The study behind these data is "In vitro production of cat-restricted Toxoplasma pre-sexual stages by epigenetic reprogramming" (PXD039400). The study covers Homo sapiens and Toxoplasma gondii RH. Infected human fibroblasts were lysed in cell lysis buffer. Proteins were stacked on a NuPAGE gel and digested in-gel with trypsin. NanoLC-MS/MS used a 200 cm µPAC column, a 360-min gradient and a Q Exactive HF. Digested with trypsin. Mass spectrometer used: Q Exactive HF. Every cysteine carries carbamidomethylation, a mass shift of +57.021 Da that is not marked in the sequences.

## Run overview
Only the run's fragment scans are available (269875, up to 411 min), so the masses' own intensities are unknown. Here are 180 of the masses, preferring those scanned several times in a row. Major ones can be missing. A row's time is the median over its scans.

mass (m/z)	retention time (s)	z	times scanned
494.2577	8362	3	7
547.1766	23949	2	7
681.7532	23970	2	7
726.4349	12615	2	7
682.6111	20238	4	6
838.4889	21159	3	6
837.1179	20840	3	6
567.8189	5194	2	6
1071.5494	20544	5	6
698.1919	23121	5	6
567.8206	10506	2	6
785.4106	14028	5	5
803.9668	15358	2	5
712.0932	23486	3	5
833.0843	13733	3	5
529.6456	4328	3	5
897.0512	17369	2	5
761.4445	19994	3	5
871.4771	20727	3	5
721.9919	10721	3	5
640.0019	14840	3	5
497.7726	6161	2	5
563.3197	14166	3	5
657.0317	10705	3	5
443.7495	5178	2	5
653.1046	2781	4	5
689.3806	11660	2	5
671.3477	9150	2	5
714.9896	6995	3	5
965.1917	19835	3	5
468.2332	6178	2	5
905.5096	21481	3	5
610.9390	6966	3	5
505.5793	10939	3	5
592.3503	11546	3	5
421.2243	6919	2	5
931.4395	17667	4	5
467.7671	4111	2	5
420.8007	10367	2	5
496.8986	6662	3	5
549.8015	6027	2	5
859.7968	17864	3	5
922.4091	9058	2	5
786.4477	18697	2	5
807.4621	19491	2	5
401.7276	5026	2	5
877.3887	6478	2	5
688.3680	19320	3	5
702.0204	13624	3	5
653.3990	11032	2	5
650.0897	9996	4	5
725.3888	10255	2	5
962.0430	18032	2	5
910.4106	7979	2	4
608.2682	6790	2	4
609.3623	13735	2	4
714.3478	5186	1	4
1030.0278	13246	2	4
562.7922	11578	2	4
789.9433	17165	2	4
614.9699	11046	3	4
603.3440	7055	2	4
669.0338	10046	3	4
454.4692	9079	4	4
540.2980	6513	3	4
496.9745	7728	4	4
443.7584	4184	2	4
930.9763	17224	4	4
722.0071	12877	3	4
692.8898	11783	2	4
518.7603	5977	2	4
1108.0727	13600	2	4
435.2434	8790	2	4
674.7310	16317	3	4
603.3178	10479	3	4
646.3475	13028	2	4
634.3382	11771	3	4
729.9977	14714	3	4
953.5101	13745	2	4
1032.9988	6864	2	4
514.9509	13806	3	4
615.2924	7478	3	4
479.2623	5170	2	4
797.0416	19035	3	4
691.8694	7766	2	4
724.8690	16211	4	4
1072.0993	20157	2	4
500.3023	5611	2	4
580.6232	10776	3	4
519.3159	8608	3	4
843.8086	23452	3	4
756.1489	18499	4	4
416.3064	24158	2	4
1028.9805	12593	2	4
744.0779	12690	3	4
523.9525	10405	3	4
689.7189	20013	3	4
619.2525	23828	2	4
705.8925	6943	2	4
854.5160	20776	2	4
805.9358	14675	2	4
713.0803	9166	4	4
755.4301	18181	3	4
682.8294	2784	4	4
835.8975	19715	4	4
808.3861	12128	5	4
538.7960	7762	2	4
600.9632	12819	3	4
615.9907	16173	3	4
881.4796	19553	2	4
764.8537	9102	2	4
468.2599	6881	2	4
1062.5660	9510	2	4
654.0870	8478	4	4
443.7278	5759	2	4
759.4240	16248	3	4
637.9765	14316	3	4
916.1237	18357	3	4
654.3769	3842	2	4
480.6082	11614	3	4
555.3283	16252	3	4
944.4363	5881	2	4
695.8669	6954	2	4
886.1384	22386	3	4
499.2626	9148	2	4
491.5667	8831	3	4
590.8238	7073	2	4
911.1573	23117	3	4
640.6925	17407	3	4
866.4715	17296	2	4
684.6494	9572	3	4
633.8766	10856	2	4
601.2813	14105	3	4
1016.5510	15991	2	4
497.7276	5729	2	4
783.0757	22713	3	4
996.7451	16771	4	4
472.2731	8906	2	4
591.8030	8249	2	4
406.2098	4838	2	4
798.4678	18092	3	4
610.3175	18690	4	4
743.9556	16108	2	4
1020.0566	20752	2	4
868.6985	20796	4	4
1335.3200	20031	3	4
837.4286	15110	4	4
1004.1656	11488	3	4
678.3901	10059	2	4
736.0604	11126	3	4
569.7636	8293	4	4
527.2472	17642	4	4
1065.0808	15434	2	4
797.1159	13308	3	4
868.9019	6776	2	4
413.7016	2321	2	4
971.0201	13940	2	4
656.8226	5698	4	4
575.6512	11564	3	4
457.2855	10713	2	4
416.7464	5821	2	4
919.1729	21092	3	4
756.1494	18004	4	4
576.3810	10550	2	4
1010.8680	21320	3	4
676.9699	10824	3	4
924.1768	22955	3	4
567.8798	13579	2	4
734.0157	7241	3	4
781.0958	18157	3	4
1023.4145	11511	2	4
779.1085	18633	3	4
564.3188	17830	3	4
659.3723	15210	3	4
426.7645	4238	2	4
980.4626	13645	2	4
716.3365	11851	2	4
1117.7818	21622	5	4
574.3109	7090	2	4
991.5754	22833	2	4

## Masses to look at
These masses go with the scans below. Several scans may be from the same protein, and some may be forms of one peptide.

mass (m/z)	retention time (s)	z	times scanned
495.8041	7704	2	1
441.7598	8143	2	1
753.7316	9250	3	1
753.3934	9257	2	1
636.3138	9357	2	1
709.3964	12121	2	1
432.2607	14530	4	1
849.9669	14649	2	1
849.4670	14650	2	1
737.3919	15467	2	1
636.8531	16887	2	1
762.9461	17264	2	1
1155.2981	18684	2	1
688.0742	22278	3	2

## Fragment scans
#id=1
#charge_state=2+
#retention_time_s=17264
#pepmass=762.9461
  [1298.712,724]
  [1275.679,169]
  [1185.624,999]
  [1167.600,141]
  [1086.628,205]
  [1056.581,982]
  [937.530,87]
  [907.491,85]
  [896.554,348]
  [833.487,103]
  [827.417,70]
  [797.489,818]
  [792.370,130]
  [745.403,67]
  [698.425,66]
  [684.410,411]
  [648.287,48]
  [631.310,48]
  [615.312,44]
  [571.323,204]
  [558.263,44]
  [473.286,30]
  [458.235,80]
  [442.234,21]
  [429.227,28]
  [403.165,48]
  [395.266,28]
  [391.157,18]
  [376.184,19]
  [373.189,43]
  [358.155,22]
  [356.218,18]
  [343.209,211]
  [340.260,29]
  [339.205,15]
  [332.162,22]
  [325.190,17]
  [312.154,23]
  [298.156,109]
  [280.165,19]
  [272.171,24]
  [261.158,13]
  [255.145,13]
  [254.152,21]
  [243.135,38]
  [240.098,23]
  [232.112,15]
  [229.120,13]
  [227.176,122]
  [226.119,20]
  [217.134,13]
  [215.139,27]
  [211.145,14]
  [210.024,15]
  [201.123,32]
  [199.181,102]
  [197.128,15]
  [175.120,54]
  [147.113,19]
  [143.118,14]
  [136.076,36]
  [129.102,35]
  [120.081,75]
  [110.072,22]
Fragment matches: y10 1185.624; y9 1056.581; y7 797.489; y11 1298.712; y6 684.410; y8 896.554; y3 343.209; y5 571.323; b2 227.176; a2 199.181; y4 458.235; y1 175.120; LEC internal 403.165; CVL internal 373.189; LE internal 243.135; LD-CO internal 201.123; b3 340.260; LE-CO internal 215.139; y2 272.171; LLE internal 356.218; y2-NH3 255.145; LD internal 229.120
What it could be: {"LLLECVLLLDAPR": "secure"}
Source protein: RNA methyltransferase, TrmH family protein (TGRH88_058820, A0A7J6JT18, Toxoplasma gondii)

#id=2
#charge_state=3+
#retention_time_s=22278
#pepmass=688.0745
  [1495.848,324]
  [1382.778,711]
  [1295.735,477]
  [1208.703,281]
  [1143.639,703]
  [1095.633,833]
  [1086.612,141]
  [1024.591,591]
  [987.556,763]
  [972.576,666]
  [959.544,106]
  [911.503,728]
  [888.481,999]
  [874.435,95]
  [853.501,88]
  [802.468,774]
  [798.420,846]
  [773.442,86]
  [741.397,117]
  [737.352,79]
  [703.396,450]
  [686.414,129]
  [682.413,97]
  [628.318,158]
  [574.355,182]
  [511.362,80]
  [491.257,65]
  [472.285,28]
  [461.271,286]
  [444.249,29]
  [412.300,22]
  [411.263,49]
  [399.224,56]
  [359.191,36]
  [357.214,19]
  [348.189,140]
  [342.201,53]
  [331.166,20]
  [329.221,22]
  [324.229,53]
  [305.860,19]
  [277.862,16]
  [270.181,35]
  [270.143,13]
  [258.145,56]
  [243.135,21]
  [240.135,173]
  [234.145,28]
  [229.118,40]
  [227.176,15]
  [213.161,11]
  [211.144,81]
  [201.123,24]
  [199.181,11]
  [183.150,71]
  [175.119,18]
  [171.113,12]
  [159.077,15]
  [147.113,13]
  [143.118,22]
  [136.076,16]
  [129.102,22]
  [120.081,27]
Fragment matches: y8 798.420; y11 1095.633; y20-NH3(2+) 987.556; y9 911.503; y14 1382.778; y10 1024.591; y13 1295.735; y15 1495.848; y12 1208.703; b3-H2O 240.135; y6 628.318; y7 741.397; y17(2+) 853.501; PL internal 211.144; PL-CO internal 183.150; y5 491.257; b3 258.145; PLL internal 324.229; PLLS internal 411.263; SSLA internal 359.191; LS internal 201.123; LG-CO internal 143.118; b4 357.214; y1 175.119; b2 159.077; LL internal 227.176; LG internal 171.113; LL-CO internal 199.181
What it could be: {"ASVVPLLSSLALLGLHSATGR": "secure"}
Source protein: RNA methyltransferase, TrmH family protein (TGRH88_058820, A0A7J6JT18, Toxoplasma gondii)

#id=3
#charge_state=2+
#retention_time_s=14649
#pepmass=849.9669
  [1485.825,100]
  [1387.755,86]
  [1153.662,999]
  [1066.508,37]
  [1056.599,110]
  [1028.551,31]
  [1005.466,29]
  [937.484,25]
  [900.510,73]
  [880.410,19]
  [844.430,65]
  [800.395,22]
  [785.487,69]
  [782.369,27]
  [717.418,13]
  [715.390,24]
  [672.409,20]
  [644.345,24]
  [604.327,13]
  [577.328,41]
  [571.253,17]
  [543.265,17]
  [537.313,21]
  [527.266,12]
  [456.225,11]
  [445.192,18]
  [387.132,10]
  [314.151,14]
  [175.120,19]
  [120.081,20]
Fragment matches: y11 1153.662; y10 1056.599; y13 1387.755; y8 900.510; y7 785.487; y11(2+) 577.328; y6 672.409; F immonium 120.081; y1 175.120; b6-H2O 527.266
What it could be: {"AAAPSFPGVDLSLLSPR with an M+1 precursor": "probable"}
Source protein: RNA methyltransferase, TrmH family protein (TGRH88_058820, A0A7J6JT18, Toxoplasma gondii)

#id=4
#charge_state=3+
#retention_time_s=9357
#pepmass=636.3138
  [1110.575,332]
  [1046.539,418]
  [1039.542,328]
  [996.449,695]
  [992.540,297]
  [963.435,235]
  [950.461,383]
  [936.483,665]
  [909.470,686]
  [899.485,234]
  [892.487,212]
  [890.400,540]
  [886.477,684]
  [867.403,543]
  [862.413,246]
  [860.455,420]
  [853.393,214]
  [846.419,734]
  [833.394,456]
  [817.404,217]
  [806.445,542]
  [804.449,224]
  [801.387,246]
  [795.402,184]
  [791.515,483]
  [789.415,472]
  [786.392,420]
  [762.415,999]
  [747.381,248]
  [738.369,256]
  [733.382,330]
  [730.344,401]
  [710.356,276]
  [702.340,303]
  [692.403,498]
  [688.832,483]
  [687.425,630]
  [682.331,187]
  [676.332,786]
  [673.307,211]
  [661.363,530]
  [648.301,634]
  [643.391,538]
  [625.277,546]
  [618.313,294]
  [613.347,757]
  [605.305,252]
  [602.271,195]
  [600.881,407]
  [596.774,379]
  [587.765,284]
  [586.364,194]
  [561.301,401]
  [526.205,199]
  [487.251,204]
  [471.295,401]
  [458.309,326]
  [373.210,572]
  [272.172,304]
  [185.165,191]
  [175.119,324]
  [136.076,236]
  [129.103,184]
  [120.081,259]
Fragment matches: y6 762.415; b8 996.449; b5 625.277; b7 867.403; y5 661.363; y1 175.119; F immonium 120.081; b6 738.369; b4 526.205
What it could be: {"CLHDVLEEFTEQTKR with an M+2 precursor": "secure"}
Source protein: RNA methyltransferase, TrmH family protein (TGRH88_058820, A0A7J6JT18, Toxoplasma gondii)

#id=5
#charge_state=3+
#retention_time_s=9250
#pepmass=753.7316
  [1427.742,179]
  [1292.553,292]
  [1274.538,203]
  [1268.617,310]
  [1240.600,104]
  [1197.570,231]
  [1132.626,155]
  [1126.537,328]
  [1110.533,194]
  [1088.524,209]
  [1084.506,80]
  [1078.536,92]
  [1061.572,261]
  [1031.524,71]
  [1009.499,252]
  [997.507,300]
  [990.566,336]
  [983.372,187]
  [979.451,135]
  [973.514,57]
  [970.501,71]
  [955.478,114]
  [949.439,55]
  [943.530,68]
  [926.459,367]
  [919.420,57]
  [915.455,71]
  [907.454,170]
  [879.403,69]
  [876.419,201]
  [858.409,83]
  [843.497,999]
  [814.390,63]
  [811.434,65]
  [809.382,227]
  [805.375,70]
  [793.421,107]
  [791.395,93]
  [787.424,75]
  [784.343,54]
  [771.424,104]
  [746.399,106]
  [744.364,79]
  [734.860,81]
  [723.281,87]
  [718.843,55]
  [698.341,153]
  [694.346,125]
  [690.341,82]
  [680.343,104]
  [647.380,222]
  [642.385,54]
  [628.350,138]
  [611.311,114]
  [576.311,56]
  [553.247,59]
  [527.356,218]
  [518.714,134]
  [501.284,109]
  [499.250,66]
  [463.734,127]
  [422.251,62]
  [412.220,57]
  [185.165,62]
Fragment matches: y8 843.497; b9 926.459; y9 990.566; b11 1126.537; b13 1268.617; b10 997.507; b12 1197.570; y6 647.380; y11 1132.626; b7 698.341; b9(2+) 463.734; b6 611.311; b8-H2O 793.421; b7-H2O 680.343; b19(2+) 970.501; b10(2+) 499.250; b8 811.434; y8(2+) 422.251; PVSQ internal 412.220
What it could be: {"LHSTTASLDAEAAFPVSQLTAK with an M+1 precursor": "secure"}
Source protein: RNA methyltransferase, TrmH family protein (TGRH88_058820, A0A7J6JT18, Toxoplasma gondii)

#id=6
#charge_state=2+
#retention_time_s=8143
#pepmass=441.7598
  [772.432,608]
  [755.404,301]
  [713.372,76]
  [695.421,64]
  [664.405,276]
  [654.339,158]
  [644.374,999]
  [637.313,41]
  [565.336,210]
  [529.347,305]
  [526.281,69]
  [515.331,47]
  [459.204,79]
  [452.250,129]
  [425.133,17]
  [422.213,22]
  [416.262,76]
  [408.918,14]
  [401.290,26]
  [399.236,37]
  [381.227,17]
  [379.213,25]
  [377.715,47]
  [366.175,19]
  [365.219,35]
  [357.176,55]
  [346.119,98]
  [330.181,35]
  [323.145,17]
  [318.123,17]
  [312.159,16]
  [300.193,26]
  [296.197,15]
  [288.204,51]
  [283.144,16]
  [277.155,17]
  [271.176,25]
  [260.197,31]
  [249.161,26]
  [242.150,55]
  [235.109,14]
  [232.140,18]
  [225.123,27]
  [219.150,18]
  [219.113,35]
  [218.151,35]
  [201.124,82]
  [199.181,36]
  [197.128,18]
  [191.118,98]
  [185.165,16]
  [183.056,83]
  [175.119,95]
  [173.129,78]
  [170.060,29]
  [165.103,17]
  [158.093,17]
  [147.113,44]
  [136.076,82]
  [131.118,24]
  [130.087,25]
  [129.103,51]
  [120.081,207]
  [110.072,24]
Fragment matches: y6 664.405; y5 565.336; F immonium 120.081; y4 452.250; a2 191.118; y2-NH3 201.124; y1-H2O 129.103; y1 147.113; y2 218.151; b2 219.113; y3 365.219; VLS internal 300.193; y1-NH3 130.087
What it could be: {"AFVLSFAK": "secure"}
Source protein: RNA methyltransferase, TrmH family protein (TGRH88_058820, A0A7J6JT18, Toxoplasma gondii)

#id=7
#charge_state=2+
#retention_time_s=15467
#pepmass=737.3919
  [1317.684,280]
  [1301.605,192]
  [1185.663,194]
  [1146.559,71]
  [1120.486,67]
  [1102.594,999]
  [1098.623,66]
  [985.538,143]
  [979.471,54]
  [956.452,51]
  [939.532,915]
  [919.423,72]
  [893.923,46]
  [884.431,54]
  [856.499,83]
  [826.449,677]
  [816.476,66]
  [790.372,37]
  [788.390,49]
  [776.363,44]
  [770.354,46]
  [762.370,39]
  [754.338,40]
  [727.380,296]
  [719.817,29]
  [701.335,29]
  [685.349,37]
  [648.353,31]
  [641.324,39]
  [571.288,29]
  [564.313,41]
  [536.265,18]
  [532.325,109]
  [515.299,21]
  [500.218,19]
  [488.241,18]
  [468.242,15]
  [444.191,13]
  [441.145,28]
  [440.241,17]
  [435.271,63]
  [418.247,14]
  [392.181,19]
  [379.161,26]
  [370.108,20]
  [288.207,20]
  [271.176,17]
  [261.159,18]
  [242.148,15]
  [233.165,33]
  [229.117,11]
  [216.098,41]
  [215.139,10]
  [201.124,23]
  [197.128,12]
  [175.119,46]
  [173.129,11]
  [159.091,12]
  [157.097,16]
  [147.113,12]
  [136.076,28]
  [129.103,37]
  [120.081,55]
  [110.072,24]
Fragment matches: y8 1102.594; y7 939.532; y6 826.449; y5 727.380; y10 1317.684; y3 435.271; F immonium 120.081; y1 175.119; y4 564.313; SQ internal 216.098; a2 129.103; FL-CO internal 233.165; Y immonium 136.076; SQY internal 379.161; y2 288.207; VYE internal 392.181; FL internal 261.159; y2-NH3 271.176; b2 157.097; y3-NH3 418.247
What it could be: {"GVSQYIVYEFLR": "secure"}
Source protein: RNA methyltransferase, TrmH family protein (TGRH88_058820, A0A7J6JT18, Toxoplasma gondii)

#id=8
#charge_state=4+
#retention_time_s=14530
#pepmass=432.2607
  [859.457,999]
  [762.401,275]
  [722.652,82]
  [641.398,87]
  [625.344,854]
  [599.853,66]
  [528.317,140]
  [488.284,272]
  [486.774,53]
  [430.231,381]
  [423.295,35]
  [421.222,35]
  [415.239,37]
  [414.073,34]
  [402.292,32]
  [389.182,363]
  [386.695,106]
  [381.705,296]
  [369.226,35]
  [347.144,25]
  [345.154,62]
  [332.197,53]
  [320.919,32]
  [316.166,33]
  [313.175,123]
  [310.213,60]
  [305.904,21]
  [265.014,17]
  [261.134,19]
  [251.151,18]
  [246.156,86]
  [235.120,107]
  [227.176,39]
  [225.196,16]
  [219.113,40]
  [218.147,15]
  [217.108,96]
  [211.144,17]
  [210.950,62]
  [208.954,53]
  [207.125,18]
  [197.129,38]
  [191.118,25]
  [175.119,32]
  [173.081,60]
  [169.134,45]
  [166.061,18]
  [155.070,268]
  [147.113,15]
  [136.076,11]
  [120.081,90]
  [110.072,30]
Fragment matches: y7 859.457; y5 625.344; y7(2+) 430.231; y6(2+) 381.705; y6 762.401; y4 488.284; b5 528.317; y5(2+) 313.175; PH internal 235.120; F immonium 120.081; b6 641.398; y2 246.156; y10(2+) 599.853; LPV internal 310.213; b3 332.197; y8(2+) 486.774; PV-CO internal 169.134; b2 219.113; LL internal 227.176; PV internal 197.129; LPVL internal 423.295; y7-H2O(2+) 421.222; y1 175.119; H immonium 110.072; a2 191.118; HL internal 251.151; PH-CO internal 207.125; LP internal 211.144
What it could be: {"FALPVLLLPHHLEAR": "secure"}
Source protein: RNA methyltransferase, TrmH family protein (TGRH88_058820, A0A7J6JT18, Toxoplasma gondii)

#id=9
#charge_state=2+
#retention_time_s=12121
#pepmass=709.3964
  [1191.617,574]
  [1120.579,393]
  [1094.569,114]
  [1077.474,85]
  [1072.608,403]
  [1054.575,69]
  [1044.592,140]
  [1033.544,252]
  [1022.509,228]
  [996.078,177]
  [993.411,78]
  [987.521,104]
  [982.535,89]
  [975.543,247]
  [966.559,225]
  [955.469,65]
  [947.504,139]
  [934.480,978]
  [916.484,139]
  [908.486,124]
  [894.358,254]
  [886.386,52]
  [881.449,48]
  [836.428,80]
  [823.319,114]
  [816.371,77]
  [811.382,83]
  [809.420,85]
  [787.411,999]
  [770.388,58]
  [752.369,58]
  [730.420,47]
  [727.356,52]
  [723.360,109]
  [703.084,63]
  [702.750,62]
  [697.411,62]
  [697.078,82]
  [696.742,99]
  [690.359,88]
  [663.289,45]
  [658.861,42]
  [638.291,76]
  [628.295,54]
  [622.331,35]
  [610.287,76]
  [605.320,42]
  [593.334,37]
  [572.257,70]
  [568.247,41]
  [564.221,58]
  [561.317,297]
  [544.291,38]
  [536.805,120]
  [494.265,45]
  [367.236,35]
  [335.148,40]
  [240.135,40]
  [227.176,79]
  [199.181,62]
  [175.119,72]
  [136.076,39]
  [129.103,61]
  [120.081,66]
Fragment matches: y7 787.411; y8 934.480; y11 1191.617; y10 1120.579; y5 561.317; y9 1033.544; y6 690.359; b2 227.176; y1 175.119; F immonium 120.081; a2 199.181; y7-NH3 770.388; PAA internal 240.135; y5-NH3 544.291; b4-H2O 367.236
What it could be: {"LLASVFPEPAAFR": "secure"}
Source protein: RNA methyltransferase, TrmH family protein (TGRH88_058820, A0A7J6JT18, Toxoplasma gondii)
Probably mixed in: AQCHLILGELVACVNDCR (3+), giving y2 335.148; y4 564.221; y5 663.289; b6 723.360; y6 823.319; y7 894.358; b9 1022.509

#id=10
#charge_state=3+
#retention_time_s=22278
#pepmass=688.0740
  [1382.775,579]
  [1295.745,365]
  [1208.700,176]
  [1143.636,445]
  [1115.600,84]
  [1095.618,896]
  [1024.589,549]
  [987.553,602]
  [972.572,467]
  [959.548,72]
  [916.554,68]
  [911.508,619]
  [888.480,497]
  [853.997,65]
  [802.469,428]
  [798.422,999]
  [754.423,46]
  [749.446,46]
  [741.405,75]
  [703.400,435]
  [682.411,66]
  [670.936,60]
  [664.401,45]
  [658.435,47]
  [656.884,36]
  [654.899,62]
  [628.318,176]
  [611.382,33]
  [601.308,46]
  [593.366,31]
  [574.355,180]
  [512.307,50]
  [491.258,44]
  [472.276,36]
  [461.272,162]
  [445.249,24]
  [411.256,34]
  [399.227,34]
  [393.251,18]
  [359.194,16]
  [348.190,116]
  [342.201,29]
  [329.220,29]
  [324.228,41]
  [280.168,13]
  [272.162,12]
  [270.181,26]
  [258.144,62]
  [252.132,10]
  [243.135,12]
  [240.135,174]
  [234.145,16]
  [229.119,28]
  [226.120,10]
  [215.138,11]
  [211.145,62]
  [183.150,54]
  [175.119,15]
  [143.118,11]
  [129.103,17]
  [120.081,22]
The same precursor as scan 2 and at about the same time. Shared peaks include that scan's y7, y8, y9, y10, y11, y12, y13 and y14.
Fragment matches: y8 798.422; y11 1095.618; y9 911.508; y14 1382.775; y10 1024.589; y13 1295.745; y6 628.318; y12 1208.700; b3-H2O 240.135; y7 741.405; b3 258.144; PL internal 211.145; PL-CO internal 183.150; y5 491.258; PLL internal 324.228; SSLA internal 359.194; y1 175.119; SLA internal 272.162
What it could be: {"ASVVPLLSSLALLGLHSATGR": "secure"}
Source protein: RNA methyltransferase, TrmH family protein (TGRH88_058820, A0A7J6JT18, Toxoplasma gondii)

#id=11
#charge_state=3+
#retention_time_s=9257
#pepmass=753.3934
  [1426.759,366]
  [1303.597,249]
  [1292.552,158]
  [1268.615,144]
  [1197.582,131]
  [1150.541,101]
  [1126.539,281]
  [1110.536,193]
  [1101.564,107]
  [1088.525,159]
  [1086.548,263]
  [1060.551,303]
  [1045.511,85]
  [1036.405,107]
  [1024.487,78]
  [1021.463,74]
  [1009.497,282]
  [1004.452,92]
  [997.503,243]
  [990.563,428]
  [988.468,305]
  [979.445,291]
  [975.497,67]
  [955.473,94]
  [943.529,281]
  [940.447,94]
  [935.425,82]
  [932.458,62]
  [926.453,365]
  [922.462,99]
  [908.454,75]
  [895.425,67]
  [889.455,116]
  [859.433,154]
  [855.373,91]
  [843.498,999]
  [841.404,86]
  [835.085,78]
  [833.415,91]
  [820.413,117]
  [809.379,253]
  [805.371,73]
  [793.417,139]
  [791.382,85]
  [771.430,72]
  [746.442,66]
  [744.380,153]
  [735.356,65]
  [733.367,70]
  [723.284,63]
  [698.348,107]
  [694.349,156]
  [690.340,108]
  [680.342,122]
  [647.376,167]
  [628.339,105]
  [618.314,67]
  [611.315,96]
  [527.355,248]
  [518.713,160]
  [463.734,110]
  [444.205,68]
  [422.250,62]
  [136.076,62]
Fragment matches: y8 843.498; y9 990.563; b9 926.453; b11 1126.539; b10 997.503; y6 647.376; b13 1268.615; b8-H2O 793.417; b12 1197.582; b7-H2O 680.342; b9(2+) 463.734; b7 698.348; b6 611.315; b9-H2O 908.454; y7 746.442; y8(2+) 422.250
What it could be: {"LHSTTASLDAEAAFPVSQLTAK": "probable"}
Source protein: RNA methyltransferase, TrmH family protein (TGRH88_058820, A0A7J6JT18, Toxoplasma gondii)

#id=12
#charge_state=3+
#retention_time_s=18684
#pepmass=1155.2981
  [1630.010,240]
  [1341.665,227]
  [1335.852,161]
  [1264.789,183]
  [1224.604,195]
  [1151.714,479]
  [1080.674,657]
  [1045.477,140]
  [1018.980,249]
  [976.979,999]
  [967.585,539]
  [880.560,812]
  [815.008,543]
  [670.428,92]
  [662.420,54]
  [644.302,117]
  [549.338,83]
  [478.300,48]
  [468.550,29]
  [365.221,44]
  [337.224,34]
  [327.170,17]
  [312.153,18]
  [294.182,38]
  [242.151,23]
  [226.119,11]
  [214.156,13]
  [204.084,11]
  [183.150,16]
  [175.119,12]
Fragment matches: y8 880.560; y10 1080.674; y16(2+) 815.008; y9 967.585; y11 1151.714; y12 1264.789; y13 1335.852; y6 670.428; PPVALA internal 549.338; PPVAL internal 478.300; PPV internal 294.182; b3-NH3 312.153; y1 175.119
What it could be: {"QSLSPDSAALNSSSYASPAPPVALALSPLPLSVVR with an M+1 precursor": "probable"}
Source protein: RNA methyltransferase, TrmH family protein (TGRH88_058820, A0A7J6JT18, Toxoplasma gondii)

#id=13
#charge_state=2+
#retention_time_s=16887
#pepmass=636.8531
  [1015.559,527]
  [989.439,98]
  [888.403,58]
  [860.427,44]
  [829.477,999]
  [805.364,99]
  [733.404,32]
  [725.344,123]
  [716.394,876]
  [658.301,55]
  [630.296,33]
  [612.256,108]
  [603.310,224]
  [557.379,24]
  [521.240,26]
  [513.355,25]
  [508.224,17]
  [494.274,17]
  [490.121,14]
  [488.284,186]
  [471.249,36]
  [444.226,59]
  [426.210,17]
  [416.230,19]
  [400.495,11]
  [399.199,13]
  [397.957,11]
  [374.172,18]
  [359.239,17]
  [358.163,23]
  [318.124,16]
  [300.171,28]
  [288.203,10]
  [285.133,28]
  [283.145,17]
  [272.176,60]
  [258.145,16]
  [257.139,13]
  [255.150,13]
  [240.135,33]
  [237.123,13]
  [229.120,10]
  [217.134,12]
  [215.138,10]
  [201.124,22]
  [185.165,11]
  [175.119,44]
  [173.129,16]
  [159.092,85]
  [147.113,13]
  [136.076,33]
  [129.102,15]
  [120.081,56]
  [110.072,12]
Fragment matches: y7 829.477; y6 716.394; y8 1015.559; y5 603.310; y4 488.284; W immonium 159.092; LW-CO internal 272.176; b4 444.226; y1 175.119; ILDE internal 471.249; b3-H2O 240.135; LW internal 300.171; LDE internal 358.163; SL internal 201.124; a4 416.230; y3 359.239; b4-H2O 426.210; b3 258.145; SL-CO internal 173.129; LD internal 229.120
What it could be: {"GSLWILDELAR": "secure"}
Source protein: RNA methyltransferase, TrmH family protein (TGRH88_058820, A0A7J6JT18, Toxoplasma gondii)
Probably mixed in: HFPFEFITYLNYCR (3+), giving b2 285.133; y4 612.256; b5 658.301; y5 725.344; b6 805.364; y6 888.403

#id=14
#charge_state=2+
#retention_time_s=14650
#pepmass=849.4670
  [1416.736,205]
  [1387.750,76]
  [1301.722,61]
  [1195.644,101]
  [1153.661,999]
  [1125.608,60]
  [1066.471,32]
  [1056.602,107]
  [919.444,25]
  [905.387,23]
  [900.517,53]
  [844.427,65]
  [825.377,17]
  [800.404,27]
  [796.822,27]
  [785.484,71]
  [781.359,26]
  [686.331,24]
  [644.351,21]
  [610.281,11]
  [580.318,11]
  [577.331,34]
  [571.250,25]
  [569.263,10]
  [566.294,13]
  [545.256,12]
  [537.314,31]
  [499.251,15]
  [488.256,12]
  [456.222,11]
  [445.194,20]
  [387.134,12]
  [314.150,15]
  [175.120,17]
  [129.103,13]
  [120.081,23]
Fragment matches: y11 1153.661; y10 1056.602; y13 1387.750; y7 785.484; y8 900.517; y11(2+) 577.331; F immonium 120.081; y1 175.120
What it could be: {"AAAPSFPGVDLSLLSPR": "probable"}
Source protein: RNA methyltransferase, TrmH family protein (TGRH88_058820, A0A7J6JT18, Toxoplasma gondii)

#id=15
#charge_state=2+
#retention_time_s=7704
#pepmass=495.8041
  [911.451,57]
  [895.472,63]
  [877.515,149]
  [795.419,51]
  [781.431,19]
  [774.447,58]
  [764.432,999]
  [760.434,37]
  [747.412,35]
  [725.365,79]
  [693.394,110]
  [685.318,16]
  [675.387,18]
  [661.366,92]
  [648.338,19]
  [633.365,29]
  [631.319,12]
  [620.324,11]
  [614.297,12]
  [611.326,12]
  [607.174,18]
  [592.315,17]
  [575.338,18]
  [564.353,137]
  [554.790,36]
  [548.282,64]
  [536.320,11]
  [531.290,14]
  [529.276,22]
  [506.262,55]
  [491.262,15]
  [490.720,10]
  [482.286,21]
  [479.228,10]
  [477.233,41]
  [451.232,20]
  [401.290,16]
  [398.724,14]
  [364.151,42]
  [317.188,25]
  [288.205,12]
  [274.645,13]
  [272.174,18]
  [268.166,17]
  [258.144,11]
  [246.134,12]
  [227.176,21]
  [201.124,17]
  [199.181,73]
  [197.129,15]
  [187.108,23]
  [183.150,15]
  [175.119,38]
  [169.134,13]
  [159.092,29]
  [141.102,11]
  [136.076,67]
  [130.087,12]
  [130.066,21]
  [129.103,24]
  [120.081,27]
Fragment matches: y6 764.432; y7 877.515; y4 564.353; y5 693.394; a2 199.181; Y immonium 136.076; AEY internal 364.151; IAEY internal 477.233; y1 175.119; y6-NH3 747.412; b2 227.176; y5-H2O 675.387; y3 401.290; y2 288.205
What it could be: {"LIAEYLIR": "secure"}
Source protein: RNA methyltransferase, TrmH family protein (TGRH88_058820, A0A7J6JT18, Toxoplasma gondii)

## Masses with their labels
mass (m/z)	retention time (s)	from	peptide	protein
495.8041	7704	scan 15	LIAEYLIR	RNA methyltransferase, TrmH family protein (A0A7J6JT18)
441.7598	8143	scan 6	AFVLSFAK	RNA methyltransferase, TrmH family protein (A0A7J6JT18)
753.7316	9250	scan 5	LHSTTASLDAEAAFPVSQLTAK with an M+1 precursor	RNA methyltransferase, TrmH family protein (A0A7J6JT18)
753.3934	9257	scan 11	LHSTTASLDAEAAFPVSQLTAK	RNA methyltransferase, TrmH family protein (A0A7J6JT18)
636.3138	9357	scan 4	CLHDVLEEFTEQTKR with an M+2 precursor	RNA methyltransferase, TrmH family protein (A0A7J6JT18)
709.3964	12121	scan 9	LLASVFPEPAAFR	RNA methyltransferase, TrmH family protein (A0A7J6JT18)
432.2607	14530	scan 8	FALPVLLLPHHLEAR	RNA methyltransferase, TrmH family protein (A0A7J6JT18)
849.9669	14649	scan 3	AAAPSFPGVDLSLLSPR with an M+1 precursor	RNA methyltransferase, TrmH family protein (A0A7J6JT18)
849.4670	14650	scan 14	AAAPSFPGVDLSLLSPR	RNA methyltransferase, TrmH family protein (A0A7J6JT18)
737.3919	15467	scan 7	GVSQYIVYEFLR	RNA methyltransferase, TrmH family protein (A0A7J6JT18)
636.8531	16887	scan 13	GSLWILDELAR	RNA methyltransferase, TrmH family protein (A0A7J6JT18)
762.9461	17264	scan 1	LLLECVLLLDAPR	RNA methyltransferase, TrmH family protein (A0A7J6JT18)
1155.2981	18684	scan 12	QSLSPDSAALNSSSYASPAPPVALALSPLPLSVVR with an M+1 precursor	RNA methyltransferase, TrmH family protein (A0A7J6JT18)
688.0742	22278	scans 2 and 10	ASVVPLLSSLALLGLHSATGR	RNA methyltransferase, TrmH family protein (A0A7J6JT18)

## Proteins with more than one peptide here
- Scans 1, 2, 3, 4, 5, 6, 7, 8, 9, 10, 11, 12, 13, 14 and 15: 12 peptides of RNA methyltransferase, TrmH family protein (TGRH88_058820, A0A7J6JT18, Toxoplasma gondii). These scans cover residues 123-144, 166-213, 383-393, 1112-1119, 1348-1360, 1815-1831, 1889-1903, 1928-1942, 2011-2018, 2033-2053 and 2421-2432 of its 2905 residues.